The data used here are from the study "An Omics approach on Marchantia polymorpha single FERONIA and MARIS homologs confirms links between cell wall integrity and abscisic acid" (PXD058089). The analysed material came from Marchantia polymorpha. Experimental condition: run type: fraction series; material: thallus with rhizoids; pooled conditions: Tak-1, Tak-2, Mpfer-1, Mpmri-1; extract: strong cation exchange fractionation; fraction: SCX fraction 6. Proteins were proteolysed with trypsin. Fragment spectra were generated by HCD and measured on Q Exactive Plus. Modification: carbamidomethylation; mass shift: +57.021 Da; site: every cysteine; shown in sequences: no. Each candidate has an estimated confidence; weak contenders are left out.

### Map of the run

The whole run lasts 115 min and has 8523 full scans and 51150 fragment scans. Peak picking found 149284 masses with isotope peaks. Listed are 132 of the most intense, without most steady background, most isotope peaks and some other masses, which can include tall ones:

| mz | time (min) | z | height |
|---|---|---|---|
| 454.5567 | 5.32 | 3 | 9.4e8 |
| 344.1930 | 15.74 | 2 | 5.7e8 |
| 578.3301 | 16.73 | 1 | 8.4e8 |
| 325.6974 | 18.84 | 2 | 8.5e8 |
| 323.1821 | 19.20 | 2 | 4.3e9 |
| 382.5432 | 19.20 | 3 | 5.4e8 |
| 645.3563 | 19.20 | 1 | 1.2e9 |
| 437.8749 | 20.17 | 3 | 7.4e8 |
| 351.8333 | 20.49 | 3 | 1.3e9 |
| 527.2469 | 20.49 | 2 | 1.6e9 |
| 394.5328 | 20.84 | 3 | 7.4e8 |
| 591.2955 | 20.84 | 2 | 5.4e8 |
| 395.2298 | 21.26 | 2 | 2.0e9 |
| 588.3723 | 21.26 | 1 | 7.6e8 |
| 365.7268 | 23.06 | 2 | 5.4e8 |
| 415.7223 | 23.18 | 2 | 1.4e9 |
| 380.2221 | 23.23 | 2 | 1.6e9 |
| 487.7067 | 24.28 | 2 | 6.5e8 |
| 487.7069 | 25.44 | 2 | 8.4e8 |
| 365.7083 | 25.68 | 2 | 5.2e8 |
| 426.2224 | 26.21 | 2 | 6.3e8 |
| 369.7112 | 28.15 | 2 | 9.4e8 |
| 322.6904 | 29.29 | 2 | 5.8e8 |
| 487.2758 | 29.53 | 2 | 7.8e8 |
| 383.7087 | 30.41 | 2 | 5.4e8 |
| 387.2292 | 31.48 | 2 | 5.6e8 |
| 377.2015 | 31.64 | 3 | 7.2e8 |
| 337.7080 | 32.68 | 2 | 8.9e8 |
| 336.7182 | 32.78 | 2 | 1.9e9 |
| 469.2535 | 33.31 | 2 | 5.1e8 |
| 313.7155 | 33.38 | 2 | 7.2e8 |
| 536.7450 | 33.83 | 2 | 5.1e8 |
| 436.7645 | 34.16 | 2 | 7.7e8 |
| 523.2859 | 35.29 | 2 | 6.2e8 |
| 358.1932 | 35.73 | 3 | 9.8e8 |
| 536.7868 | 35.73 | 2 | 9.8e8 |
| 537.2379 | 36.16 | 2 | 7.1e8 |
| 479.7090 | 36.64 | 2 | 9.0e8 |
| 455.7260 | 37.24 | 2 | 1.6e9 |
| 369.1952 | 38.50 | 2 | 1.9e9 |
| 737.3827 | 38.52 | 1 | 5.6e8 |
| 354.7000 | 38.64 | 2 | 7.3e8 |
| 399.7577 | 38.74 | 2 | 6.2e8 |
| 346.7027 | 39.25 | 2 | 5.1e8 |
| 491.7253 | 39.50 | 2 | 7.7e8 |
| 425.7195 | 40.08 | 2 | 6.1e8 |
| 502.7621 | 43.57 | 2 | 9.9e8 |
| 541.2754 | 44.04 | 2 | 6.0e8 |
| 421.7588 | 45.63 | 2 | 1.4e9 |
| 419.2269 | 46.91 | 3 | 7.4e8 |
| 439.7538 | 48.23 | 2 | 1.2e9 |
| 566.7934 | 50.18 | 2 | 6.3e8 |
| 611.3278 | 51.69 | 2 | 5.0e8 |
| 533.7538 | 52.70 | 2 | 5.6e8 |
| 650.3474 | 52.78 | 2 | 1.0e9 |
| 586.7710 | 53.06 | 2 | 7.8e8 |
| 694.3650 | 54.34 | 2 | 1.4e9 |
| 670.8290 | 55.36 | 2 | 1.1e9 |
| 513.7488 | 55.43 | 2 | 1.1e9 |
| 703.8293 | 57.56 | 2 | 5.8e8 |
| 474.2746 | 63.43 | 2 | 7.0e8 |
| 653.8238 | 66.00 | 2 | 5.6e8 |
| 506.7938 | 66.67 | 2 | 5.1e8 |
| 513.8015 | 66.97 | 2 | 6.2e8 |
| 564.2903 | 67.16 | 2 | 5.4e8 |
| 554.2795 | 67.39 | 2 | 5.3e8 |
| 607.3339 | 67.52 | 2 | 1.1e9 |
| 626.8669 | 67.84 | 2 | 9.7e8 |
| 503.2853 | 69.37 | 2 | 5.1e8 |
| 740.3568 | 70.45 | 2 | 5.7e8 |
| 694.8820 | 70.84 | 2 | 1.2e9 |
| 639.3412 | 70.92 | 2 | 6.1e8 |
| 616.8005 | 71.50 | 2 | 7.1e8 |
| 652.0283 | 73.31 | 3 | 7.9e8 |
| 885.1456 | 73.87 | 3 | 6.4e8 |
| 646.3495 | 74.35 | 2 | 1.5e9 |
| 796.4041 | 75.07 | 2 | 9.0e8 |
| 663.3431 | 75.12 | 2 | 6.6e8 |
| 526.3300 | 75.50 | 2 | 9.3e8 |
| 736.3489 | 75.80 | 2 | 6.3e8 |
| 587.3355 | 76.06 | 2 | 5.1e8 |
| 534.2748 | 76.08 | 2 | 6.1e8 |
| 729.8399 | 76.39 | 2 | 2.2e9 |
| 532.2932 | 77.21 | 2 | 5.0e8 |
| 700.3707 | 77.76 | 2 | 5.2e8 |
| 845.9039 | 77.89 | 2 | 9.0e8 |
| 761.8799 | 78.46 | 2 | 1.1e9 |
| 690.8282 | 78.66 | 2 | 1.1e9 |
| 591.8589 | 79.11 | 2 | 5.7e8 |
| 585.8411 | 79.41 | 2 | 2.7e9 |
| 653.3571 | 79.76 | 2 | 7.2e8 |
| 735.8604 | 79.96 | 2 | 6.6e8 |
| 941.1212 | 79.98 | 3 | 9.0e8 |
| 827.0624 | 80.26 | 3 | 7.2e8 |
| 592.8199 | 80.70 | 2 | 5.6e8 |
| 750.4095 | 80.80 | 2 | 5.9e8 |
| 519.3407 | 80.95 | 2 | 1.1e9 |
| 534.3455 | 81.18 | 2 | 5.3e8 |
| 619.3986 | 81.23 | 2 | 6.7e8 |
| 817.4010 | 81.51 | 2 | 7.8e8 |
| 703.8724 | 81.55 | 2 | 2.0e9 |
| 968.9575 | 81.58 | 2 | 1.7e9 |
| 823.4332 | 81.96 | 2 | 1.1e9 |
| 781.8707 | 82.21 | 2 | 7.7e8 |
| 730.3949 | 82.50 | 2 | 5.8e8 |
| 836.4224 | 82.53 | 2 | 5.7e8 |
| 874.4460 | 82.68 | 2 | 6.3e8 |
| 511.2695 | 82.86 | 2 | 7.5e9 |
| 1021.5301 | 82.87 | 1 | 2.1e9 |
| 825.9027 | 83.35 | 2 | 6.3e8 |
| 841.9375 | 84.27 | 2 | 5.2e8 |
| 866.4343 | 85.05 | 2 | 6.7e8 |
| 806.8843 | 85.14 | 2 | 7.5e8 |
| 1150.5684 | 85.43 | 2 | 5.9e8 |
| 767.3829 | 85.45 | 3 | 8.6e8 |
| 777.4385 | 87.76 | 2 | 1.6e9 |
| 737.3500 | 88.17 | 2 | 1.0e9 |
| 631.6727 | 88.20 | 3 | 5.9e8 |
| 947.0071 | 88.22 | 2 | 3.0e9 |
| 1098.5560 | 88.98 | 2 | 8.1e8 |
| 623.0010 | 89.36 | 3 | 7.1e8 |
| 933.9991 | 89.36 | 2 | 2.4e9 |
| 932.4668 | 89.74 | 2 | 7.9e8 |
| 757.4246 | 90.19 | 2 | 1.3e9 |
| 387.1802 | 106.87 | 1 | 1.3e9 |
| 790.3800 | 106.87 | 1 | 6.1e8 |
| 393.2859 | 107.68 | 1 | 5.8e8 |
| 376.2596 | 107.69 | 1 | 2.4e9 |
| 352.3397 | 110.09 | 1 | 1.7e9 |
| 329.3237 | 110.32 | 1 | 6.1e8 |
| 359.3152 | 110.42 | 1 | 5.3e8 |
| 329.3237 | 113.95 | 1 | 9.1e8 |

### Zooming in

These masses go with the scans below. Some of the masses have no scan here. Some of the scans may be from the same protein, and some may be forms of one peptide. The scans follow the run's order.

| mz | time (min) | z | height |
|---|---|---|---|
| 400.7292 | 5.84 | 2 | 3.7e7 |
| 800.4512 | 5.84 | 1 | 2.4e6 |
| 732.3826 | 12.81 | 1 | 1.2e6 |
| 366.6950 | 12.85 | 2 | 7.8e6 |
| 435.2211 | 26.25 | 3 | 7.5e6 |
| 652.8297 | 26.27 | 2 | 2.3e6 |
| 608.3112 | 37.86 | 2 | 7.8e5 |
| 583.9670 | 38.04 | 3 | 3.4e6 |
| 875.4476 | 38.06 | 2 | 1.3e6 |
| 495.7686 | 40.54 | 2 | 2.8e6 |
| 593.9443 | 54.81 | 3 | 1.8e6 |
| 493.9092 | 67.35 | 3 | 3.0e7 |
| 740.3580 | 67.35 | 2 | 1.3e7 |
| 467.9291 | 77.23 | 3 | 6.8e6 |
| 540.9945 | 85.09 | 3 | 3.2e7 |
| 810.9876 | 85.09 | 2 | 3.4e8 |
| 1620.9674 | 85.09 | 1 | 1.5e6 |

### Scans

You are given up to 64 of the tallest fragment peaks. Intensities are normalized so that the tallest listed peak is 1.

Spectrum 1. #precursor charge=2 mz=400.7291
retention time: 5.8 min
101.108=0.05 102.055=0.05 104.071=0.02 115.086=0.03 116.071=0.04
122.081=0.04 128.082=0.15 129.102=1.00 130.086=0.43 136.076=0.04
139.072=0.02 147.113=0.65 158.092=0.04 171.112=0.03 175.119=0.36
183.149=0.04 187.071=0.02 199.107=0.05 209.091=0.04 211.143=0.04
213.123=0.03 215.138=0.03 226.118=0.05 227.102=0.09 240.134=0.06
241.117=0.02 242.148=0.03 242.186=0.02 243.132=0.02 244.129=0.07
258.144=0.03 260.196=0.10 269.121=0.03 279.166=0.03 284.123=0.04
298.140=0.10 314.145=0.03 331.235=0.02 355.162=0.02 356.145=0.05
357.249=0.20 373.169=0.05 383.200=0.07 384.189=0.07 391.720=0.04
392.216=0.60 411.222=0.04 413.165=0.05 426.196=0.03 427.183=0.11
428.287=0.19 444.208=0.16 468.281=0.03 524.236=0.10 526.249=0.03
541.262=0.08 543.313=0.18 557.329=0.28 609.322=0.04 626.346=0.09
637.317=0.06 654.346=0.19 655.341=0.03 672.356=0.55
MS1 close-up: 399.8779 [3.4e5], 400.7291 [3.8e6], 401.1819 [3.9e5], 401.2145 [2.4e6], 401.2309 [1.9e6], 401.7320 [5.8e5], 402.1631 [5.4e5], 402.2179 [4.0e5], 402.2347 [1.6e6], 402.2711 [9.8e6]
Interpreted peaks:
* 129.102 = y_1-H2O
* 147.113 = y_1
* 392.216 = parent-NH3²⁺
* 672.356 = y_6
* 130.086 = y_1-NH3
* 357.249 = y_3
* 654.346 = b_6
* 428.287 = y_4
* 543.313 = y_5
* 444.208 = b_4
* 427.183 = b_4-NH3
* 524.236 = b_5-NH3
* 260.196 = y_2
* 626.346 = a_6
* 541.262 = b_5
* 240.134 = b_2-H2O
* 637.317 = b_6-NH3
* 373.169 = b_3
* 413.165 = int EDAP
* 102.055 = immonium E
* 101.108 = a_1
* 356.145 = b_3-NH3
* 183.149 = int PL-CO
* 284.123 = int DAP
* 211.143 = int PL
* 391.720 = parent-H2O²⁺
* 258.144 = b_2
* 426.196 = b_4-H2O
* 242.186 = y_2-H2O
* 355.162 = b_3-H2O
* 187.071 = int DA
* 241.117 = b_2-NH3
Rank 1: KEDAPLK, 0.99

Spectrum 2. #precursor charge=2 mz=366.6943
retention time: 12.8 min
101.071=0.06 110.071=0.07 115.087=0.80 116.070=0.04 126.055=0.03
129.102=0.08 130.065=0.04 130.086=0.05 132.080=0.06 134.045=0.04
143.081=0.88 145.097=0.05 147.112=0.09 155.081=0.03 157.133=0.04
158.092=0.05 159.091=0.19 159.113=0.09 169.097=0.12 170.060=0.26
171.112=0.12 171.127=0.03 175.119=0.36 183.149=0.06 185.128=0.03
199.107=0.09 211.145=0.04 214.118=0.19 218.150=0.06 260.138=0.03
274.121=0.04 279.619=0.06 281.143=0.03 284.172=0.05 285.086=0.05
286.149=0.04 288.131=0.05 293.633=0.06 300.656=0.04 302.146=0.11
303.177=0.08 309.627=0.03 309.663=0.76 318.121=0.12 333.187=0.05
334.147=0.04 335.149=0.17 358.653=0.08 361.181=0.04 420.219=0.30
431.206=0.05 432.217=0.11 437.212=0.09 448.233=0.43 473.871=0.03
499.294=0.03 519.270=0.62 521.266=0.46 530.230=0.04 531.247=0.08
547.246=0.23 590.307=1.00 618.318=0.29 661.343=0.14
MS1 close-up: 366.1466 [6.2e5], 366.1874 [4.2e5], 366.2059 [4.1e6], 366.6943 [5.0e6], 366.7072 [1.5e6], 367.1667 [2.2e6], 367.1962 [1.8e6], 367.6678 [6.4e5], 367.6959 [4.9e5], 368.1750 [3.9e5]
Interpreted peaks:
* 590.307 = y_5
* 143.081 = b_2
* 115.087 = a_2
* 519.270 = y_4
* 448.233 = y_3
* 175.119 = y_1
* 214.118 = b_3
* 335.149 = y_2
* 661.343 = y_6
* 318.121 = y_2-NH3
* 158.092 = y_1-NH3
* 431.206 = y_3-NH3
* 274.121 = int LC
* 157.133 = int AL-CO
* 260.138 = y_4²⁺
* 185.128 = int AL
Rank 1: AAAALCR, 0.98

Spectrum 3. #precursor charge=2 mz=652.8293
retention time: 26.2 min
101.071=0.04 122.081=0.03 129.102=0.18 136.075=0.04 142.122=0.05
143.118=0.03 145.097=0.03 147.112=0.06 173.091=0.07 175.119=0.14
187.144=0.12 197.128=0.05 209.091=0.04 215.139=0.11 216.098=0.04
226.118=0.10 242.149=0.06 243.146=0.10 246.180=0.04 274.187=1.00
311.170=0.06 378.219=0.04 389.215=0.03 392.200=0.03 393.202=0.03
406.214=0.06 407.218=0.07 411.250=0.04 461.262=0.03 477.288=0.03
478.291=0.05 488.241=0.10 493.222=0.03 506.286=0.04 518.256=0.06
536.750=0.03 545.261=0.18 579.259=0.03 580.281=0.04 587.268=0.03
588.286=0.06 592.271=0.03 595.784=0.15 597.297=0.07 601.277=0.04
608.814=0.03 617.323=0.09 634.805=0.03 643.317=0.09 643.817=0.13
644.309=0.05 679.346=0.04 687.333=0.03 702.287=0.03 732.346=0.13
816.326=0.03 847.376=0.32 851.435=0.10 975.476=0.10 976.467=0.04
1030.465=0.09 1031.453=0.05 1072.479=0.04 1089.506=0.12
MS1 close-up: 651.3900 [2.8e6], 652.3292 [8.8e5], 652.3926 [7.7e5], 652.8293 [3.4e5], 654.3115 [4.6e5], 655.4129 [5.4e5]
Interpreted peaks:
* 274.187 = y_2
* 847.376 = y_7
* 545.261 = y_9²⁺
* 595.784 = y_10²⁺
* 175.119 = y_1
* 643.817 = parent-NH3²⁺
* 732.346 = y_6
* 1089.506 = y_9
* 187.144 = a_2
* 215.139 = b_2
* 975.476 = y_8
* 488.241 = y_8²⁺
* 243.146 = int NK
* 617.323 = y_5
* 643.317 = parent-H2O²⁺
* 1030.465 = b_9
* 311.170 = b_3-H2O
* 518.256 = y_4
* 197.128 = b_2-H2O
* 216.098 = int TN
* 1072.479 = y_9-NH3
* 536.750 = y_9-NH3²⁺
* 389.215 = y_3
* 687.333 = b_6
* 587.268 = y_10-NH3²⁺
Rank 1: LTNKDDVEDVR picked at isotope +1, 0.99

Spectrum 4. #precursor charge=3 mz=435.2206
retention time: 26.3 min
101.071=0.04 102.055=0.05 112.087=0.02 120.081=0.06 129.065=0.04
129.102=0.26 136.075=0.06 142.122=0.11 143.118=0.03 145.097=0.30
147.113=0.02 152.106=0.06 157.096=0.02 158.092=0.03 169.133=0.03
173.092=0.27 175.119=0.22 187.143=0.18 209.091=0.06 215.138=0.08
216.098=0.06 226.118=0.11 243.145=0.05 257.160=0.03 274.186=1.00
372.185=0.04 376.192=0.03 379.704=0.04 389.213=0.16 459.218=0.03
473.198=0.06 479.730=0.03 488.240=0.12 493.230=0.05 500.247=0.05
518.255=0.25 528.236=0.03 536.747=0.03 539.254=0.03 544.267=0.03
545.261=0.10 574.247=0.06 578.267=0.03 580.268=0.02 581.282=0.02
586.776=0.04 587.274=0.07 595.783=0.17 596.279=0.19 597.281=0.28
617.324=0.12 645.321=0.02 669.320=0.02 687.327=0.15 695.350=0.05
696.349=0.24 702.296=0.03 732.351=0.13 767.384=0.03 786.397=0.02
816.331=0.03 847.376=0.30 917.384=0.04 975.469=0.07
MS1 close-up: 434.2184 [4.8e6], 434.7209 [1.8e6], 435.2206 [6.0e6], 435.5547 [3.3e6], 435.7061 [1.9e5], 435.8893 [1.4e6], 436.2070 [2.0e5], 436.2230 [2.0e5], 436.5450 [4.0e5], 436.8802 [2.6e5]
Interpreted peaks:
* 274.186 = y_2
* 847.376 = y_7
* 518.255 = y_4
* 175.119 = y_1
* 187.143 = a_2
* 595.783 = y_10²⁺
* 389.213 = y_3
* 687.327 = b_6
* 732.351 = y_6
* 488.240 = y_8²⁺
* 617.324 = y_5
* 545.261 = y_9²⁺
* 215.138 = b_2
* 587.274 = y_10-NH3²⁺
* 975.469 = y_8
* 216.098 = int TN
* 473.198 = int NKDD
* 102.055 = immonium E
* 243.145 = int NK
* 500.247 = y_4-H2O
* 372.185 = y_3-NH3
* 586.776 = y_10-H2O²⁺
* 536.747 = y_9-NH3²⁺
* 257.160 = y_2-NH3
* 459.218 = int TNKD
* 158.092 = y_1-NH3
* 479.730 = y_8-NH3²⁺
* 112.087 = immonium R-NH3
* 786.397 = b_7
* 669.320 = b_6-H2O
Rank 1: LTNKDDVEDVR, 0.99

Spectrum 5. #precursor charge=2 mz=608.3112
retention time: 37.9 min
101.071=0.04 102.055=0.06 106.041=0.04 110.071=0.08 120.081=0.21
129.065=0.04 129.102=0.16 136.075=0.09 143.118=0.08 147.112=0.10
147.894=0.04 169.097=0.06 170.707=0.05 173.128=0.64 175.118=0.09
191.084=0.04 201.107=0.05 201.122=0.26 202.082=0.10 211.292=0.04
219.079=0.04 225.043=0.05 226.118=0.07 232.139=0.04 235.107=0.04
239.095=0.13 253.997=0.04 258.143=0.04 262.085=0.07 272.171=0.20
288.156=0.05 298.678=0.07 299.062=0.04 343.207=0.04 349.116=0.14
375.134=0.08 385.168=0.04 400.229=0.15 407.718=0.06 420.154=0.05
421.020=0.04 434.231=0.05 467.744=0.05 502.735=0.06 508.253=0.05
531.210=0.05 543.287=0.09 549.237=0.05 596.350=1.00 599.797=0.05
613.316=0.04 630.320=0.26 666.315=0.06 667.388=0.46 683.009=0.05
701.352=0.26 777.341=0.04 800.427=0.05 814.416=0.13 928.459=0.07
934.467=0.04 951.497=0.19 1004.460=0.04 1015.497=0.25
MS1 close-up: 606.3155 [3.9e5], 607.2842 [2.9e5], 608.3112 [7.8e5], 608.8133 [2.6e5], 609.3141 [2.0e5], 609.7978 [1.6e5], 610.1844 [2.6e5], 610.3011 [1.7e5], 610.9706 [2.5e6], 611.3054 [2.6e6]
Interpreted peaks:
* 596.350 = y_6
* 173.128 = a_2
* 667.388 = y_7
* 201.122 = b_2
* 1015.497 = y_10
* 272.171 = y_2
* 951.497 = y_10-CH4SO
* 400.229 = y_4
* 349.116 = int SNM[+15.9949]
* 814.416 = y_8
* 202.082 = int SN
* 175.118 = y_1
* 226.118 = int GAP
* 928.459 = y_9
* 298.678 = y_6²⁺
* 262.085 = int NM[+15.9949]
* 169.097 = int AP
* 407.718 = y_8²⁺
* 508.253 = y_10²⁺
* 599.797 = parent-NH3²⁺
* 549.237 = b_5
* 420.154 = int SNM[+15.9949]A
* 288.156 = b_3
* 191.084 = int M[+15.9949]A-CO
* 343.207 = y_3
* 101.071 = int GA-CO
* 129.065 = int GA
* 385.168 = b_4-NH3
* 219.079 = int M[+15.9949]A
Rank 1: SISNM[+15.9949]APVGAPR, 0.99
Likely interfering peptide: LEKGDGSSFTVASGGGPQK (3+), giving y_1 147.112, y_6 543.287, y_7 630.320, y_8 701.352, y_9 800.427

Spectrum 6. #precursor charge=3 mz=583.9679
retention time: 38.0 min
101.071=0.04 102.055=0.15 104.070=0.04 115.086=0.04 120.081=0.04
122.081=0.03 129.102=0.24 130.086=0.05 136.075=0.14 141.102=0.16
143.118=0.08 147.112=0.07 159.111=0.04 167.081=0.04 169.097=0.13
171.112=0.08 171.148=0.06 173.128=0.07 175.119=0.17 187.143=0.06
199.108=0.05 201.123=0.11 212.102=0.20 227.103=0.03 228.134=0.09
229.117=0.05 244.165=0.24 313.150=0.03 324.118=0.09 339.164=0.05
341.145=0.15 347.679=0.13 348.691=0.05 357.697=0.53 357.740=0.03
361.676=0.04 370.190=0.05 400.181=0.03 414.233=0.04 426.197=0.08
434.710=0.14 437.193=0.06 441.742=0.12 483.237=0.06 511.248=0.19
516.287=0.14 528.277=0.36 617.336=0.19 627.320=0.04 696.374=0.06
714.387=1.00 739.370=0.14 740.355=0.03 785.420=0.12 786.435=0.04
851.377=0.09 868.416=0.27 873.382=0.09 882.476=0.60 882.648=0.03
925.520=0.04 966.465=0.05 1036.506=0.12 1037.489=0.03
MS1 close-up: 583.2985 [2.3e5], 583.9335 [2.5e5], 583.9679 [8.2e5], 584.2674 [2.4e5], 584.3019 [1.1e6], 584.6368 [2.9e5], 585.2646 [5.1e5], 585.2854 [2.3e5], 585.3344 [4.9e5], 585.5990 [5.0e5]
Interpreted peaks:
* 714.387 = y_6
* 882.476 = y_8
* 357.697 = y_6²⁺
* 528.277 = b_5
* 868.416 = b_8
* 212.102 = int NP
* 511.248 = b_5-NH3
* 617.336 = y_5
* 175.119 = y_1
* 141.102 = int PA-CO
* 102.055 = immonium E
* 341.145 = int PNE
* 739.370 = b_7
* 434.710 = b_8²⁺
* 516.287 = y_4
* 169.097 = int PA
* 1036.506 = b_10
* 785.420 = y_7
* 441.742 = y_8²⁺
* 228.134 = int LN
* 426.197 = b_8-NH3²⁺
* 171.112 = int GL
* 143.118 = int GL-CO
* 696.374 = y_6-H2O
* 483.237 = b_9²⁺
* 199.108 = b_4-NH3²⁺
* 370.190 = b_7²⁺
* 348.691 = y_6-H2O²⁺
* 361.676 = b_7-NH3²⁺
* 414.233 = b_4
* 101.071 = immonium Q
* 400.181 = int N[+0.9840]GLN
* 227.103 = b_2-NH3
* 313.150 = int PTN
Rank 1: KN[+0.9840]GLNPNEPAPTNVQR, 0.98

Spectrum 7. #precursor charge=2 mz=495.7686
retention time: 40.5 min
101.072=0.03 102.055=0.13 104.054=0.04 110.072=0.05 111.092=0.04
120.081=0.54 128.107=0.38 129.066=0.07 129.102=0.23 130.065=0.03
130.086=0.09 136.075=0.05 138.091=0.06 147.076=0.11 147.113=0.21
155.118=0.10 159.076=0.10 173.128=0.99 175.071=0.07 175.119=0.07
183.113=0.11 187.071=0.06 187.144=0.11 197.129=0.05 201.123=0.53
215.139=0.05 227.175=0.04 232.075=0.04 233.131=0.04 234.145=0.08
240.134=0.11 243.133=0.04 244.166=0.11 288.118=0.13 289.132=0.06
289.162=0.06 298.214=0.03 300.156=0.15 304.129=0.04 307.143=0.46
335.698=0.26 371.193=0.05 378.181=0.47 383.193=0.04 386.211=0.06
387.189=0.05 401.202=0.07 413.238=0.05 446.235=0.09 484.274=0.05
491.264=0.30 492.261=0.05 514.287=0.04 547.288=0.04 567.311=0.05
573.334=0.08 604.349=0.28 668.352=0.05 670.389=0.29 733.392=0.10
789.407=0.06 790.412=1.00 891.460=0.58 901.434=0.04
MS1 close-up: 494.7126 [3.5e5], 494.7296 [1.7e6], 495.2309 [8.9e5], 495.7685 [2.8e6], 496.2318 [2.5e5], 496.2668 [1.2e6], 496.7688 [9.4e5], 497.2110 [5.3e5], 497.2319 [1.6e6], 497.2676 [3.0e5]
Interpreted peaks:
* 790.412 = y_7
* 173.128 = a_2
* 891.460 = y_8
* 201.123 = b_2
* 378.181 = y_3
* 307.143 = y_2
* 491.264 = y_4
* 604.349 = y_5
* 129.102 = y_1-H2O
* 147.113 = y_1
* 300.156 = int GEL
* 102.055 = immonium E
* 288.118 = int TGE
* 240.134 = b_3-H2O
* 183.113 = b_2-H2O
* 733.392 = y_6
* 159.076 = int TG
* 130.086 = y_1-NH3
* 446.235 = y_8²⁺
* 401.202 = int TGEL
* 187.071 = int GE
* 289.132 = y_2-H2O
* 413.238 = int GELL
* 387.189 = b_4
* 215.139 = int EL-CO
* 243.133 = int EL
* 232.075 = int AC
* 227.175 = int LL
* 298.214 = int LLA
Rank 1: VTGELLACK, 0.99

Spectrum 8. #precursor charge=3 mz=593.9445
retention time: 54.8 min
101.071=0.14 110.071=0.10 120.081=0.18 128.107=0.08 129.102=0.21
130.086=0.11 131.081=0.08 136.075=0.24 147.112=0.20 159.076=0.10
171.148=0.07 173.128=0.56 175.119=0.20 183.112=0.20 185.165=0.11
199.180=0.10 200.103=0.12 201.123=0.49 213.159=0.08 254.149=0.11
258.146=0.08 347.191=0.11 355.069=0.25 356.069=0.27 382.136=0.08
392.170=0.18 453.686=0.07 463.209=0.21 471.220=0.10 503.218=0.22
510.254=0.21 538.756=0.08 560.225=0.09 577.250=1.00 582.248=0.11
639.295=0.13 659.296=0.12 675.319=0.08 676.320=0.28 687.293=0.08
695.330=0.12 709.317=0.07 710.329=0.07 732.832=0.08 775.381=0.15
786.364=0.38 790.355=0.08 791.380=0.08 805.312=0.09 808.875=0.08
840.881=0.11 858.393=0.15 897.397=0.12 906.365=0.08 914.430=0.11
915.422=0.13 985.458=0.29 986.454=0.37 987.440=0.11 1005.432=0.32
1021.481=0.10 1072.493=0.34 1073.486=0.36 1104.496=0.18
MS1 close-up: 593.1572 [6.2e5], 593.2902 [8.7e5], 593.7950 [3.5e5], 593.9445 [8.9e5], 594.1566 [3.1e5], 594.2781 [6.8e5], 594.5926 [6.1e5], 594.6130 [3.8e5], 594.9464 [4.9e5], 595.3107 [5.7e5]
Interpreted peaks:
* 577.250 = y_5
* 173.128 = a_2
* 201.123 = b_2
* 1005.432 = b_8
* 676.320 = y_6
* 136.075 = immonium Y
* 503.218 = b_8²⁺
* 463.209 = y_4
* 175.119 = y_1
* 183.112 = b_2-H2O
* 392.170 = y_3
* 1104.496 = b_9
* 858.393 = b_7
* 775.381 = y_7
* 695.330 = b_6
* 659.296 = y_6-NH3
* 582.248 = b_5
* 840.881 = y_14²⁺
* 987.440 = b_8-H2O
* 110.071 = immonium H
* 1021.481 = y_9-CH4SO
* 560.225 = y_5-NH3
* 732.832 = y_12²⁺
* 382.136 = int DEH
* 790.355 = y_13²⁺
* 808.875 = y_14-CH4SO²⁺
Rank 1: VTDEHIYM[+15.9949]VVNAGCR, 0.99

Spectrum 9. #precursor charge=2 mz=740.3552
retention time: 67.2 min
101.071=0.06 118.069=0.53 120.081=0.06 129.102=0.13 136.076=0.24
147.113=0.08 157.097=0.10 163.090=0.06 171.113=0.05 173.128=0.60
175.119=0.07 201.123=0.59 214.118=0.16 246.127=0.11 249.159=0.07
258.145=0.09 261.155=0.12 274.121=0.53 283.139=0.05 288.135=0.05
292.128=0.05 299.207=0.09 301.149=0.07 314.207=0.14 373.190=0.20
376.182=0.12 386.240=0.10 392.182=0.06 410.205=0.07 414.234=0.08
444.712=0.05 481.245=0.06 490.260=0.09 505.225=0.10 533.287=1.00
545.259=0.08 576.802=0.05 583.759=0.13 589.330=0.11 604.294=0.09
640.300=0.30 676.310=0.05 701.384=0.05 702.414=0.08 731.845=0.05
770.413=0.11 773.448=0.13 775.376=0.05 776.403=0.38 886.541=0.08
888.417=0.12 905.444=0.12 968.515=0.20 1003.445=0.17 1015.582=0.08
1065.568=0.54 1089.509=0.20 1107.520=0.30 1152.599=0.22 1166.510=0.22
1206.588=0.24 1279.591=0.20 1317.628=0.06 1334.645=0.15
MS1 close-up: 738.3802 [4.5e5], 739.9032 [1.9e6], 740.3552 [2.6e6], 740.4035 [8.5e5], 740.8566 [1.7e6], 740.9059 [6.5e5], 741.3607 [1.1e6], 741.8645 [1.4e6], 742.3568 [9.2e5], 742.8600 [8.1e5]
Interpreted peaks:
* 173.128 = a_2
* 201.123 = b_2
* 640.300 = y_11²⁺
* 136.076 = immonium Y
* 1166.510 = y_10
* 1279.591 = y_11
* 1003.445 = y_9
* 314.207 = b_3
* 129.102 = y_1-H2O
* 583.759 = y_10²⁺
* 888.417 = y_8
* 261.155 = y_3
* 376.182 = y_4
* 505.225 = y_5
* 604.294 = y_6
* 147.113 = y_1
* 392.182 = int LYD
* 120.081 = immonium F
* 444.712 = y_8²⁺
* 731.845 = parent-NH3²⁺
Rank 1: TVLYDFHVEN[+0.9840]GGK, 0.90

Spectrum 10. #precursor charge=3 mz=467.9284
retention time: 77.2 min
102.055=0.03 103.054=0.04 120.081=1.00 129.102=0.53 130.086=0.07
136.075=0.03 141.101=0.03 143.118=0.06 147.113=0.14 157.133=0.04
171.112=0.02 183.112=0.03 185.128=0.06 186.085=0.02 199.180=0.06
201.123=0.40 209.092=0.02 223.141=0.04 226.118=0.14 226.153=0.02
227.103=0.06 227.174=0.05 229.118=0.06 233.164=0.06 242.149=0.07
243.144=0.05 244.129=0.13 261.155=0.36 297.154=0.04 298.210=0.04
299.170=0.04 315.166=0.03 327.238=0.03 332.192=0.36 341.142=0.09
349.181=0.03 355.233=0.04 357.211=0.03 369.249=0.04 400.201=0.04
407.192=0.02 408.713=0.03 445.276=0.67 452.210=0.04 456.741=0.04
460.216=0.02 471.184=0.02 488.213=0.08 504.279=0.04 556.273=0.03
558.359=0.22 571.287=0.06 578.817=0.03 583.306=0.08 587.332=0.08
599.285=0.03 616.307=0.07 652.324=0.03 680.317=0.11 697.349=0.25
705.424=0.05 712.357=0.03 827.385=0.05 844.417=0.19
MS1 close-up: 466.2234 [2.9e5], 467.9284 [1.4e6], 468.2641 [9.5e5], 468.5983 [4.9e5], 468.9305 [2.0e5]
Interpreted peaks:
* 120.081 = immonium F
* 445.276 = y_4
* 129.102 = y_1-H2O
* 201.123 = a_2
* 261.155 = y_2
* 332.192 = y_3
* 697.349 = b_6
* 558.359 = y_5
* 844.417 = b_7
* 147.113 = y_1
* 244.129 = y_2-NH3
* 680.317 = b_6-NH3
* 341.142 = int PEN
* 488.213 = int PENF
* 587.332 = y_10²⁺
* 583.306 = b_5
* 130.086 = y_1-NH3
* 185.128 = int LA
* 227.103 = int PE
* 229.118 = b_2
* 199.180 = int LL-CO
* 227.174 = int LL
* 827.385 = b_7-NH3
* 243.144 = y_2-H2O
* 705.424 = y_6
* 298.210 = int LLA
* 299.170 = int LAN
* 157.133 = int LA-CO
* 223.141 = y_4²⁺
* 578.817 = y_10-NH3²⁺
* 357.211 = b_3
* 349.181 = b_6²⁺
* 315.166 = y_3-NH3
* 102.055 = immonium E
* 226.153 = int KP
* 186.085 = int AN
* 209.092 = int PE-H2O
Rank 1: DLKPENFLLANK, 0.99

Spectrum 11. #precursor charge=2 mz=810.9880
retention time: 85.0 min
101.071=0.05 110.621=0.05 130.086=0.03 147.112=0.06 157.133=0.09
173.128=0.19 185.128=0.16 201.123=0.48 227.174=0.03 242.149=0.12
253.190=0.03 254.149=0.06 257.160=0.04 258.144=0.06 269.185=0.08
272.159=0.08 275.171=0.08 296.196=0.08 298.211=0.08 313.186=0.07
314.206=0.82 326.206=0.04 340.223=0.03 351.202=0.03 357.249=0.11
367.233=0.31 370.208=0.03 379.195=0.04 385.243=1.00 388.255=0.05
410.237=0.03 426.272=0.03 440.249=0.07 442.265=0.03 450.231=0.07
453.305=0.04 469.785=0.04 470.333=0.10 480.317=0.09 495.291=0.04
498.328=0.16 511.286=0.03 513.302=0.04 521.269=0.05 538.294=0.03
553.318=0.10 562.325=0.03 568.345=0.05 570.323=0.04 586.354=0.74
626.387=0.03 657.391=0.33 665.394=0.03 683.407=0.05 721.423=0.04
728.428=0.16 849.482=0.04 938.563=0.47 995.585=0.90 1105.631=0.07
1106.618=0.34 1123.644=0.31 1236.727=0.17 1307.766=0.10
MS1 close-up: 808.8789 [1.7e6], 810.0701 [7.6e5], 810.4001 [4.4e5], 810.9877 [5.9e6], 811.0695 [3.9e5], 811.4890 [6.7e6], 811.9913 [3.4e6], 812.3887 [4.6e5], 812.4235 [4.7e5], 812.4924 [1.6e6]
Interpreted peaks:
* 385.243 = b_4
* 995.585 = y_10
* 314.206 = b_3
* 586.354 = y_5
* 201.123 = b_2
* 938.563 = y_9
* 1106.618 = y_11-NH3
* 657.391 = y_6
* 367.233 = b_4-H2O
* 1123.644 = y_11
* 173.128 = a_2
* 1236.727 = y_12
* 185.128 = int LA
* 498.328 = b_5
* 728.428 = y_7
* 242.149 = int IQ
* 357.249 = a_4
* 553.318 = y_11-H2O²⁺
* 1307.766 = y_13
* 470.333 = a_5
* 480.317 = b_5-H2O
* 157.133 = int LA-CO
* 275.171 = y_2
* 296.196 = b_3-H2O
* 298.211 = int LLA
* 440.249 = int PTLQ
* 1105.631 = y_11-H2O
* 313.186 = int AIQ
* 147.112 = y_1
* 258.144 = y_2-NH3
* 683.407 = b_7
* 388.255 = y_3
* 101.071 = immonium Q
* 568.345 = y_5-H2O
* 469.785 = y_9²⁺
* 257.160 = y_2-H2O
* 562.325 = y_11²⁺
* 626.387 = b_6
* 426.272 = int LAIQ
* 665.394 = b_7-H2O
* 370.208 = int AIQG
* 130.086 = y_1-NH3
* 227.174 = int LL
Rank 1: SLLAIQGPLAAPTLQK, 0.99

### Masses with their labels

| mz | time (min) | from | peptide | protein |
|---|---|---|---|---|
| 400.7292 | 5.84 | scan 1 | KEDAPLK | non-specific serine/threonine protein kinase (A0AAF6B3G4) |
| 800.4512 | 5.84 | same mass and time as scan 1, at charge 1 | KEDAPLK | non-specific serine/threonine protein kinase (A0AAF6B3G4) |
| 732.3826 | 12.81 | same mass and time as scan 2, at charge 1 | AAAALCR | non-specific serine/threonine protein kinase (A0AAF6B3G4) |
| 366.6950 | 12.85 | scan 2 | AAAALCR | non-specific serine/threonine protein kinase (A0AAF6B3G4) |
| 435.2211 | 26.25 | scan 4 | LTNKDDVEDVR | non-specific serine/threonine protein kinase (A0AAF6B3G4) |
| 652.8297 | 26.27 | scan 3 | LTNKDDVEDVR picked at isotope +1 | non-specific serine/threonine protein kinase (A0AAF6B3G4) |
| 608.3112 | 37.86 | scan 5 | SISNM[+15.9949]APVGAPR | non-specific serine/threonine protein kinase (A0AAF6B3G4) |
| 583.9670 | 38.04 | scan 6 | KN[+0.9840]GLNPNEPAPTNVQR | non-specific serine/threonine protein kinase (A0AAF6B3G4) |
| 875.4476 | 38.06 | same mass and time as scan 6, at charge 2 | KN[+0.9840]GLNPNEPAPTNVQR | non-specific serine/threonine protein kinase (A0AAF6B3G4) |
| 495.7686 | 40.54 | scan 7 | VTGELLACK | non-specific serine/threonine protein kinase (A0AAF6B3G4) |
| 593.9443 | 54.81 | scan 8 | VTDEHIYM[+15.9949]VVNAGCR | Aminomethyltransferase, mitochondrial (A0A176WBQ4) |
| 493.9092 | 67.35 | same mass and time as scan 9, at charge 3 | TVLYDFHVEN[+0.9840]GGK | Aminomethyltransferase, mitochondrial (A0A176WBQ4) |
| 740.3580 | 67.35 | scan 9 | TVLYDFHVEN[+0.9840]GGK | Aminomethyltransferase, mitochondrial (A0A176WBQ4) |
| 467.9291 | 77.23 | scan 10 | DLKPENFLLANK | non-specific serine/threonine protein kinase (A0AAF6B3G4) |
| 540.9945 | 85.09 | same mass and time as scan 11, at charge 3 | SLLAIQGPLAAPTLQK | Aminomethyltransferase, mitochondrial (A0A176WBQ4) |
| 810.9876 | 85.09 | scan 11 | SLLAIQGPLAAPTLQK | Aminomethyltransferase, mitochondrial (A0A176WBQ4) |
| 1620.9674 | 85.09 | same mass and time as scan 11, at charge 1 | SLLAIQGPLAAPTLQK | Aminomethyltransferase, mitochondrial (A0A176WBQ4) |

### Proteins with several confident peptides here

- Scans 1, 2, 3, 4, 5, 6, 7 and 10: 7 peptides of non-specific serine/threonine protein kinase (Mp_3g22080, A0AAF6B3G4). These scans cover residues 12-27, 102-110, 117-127, 181-187, 205-223 and 532-543 of its 548 residues.
- Scans 8, 9 and 11: 3 peptides of Aminomethyltransferase, mitochondrial (AXG93_1474s1190, A0A176WBQ4). These scans cover residues 466-478, 565-579 and 609-624 of its 835 residues.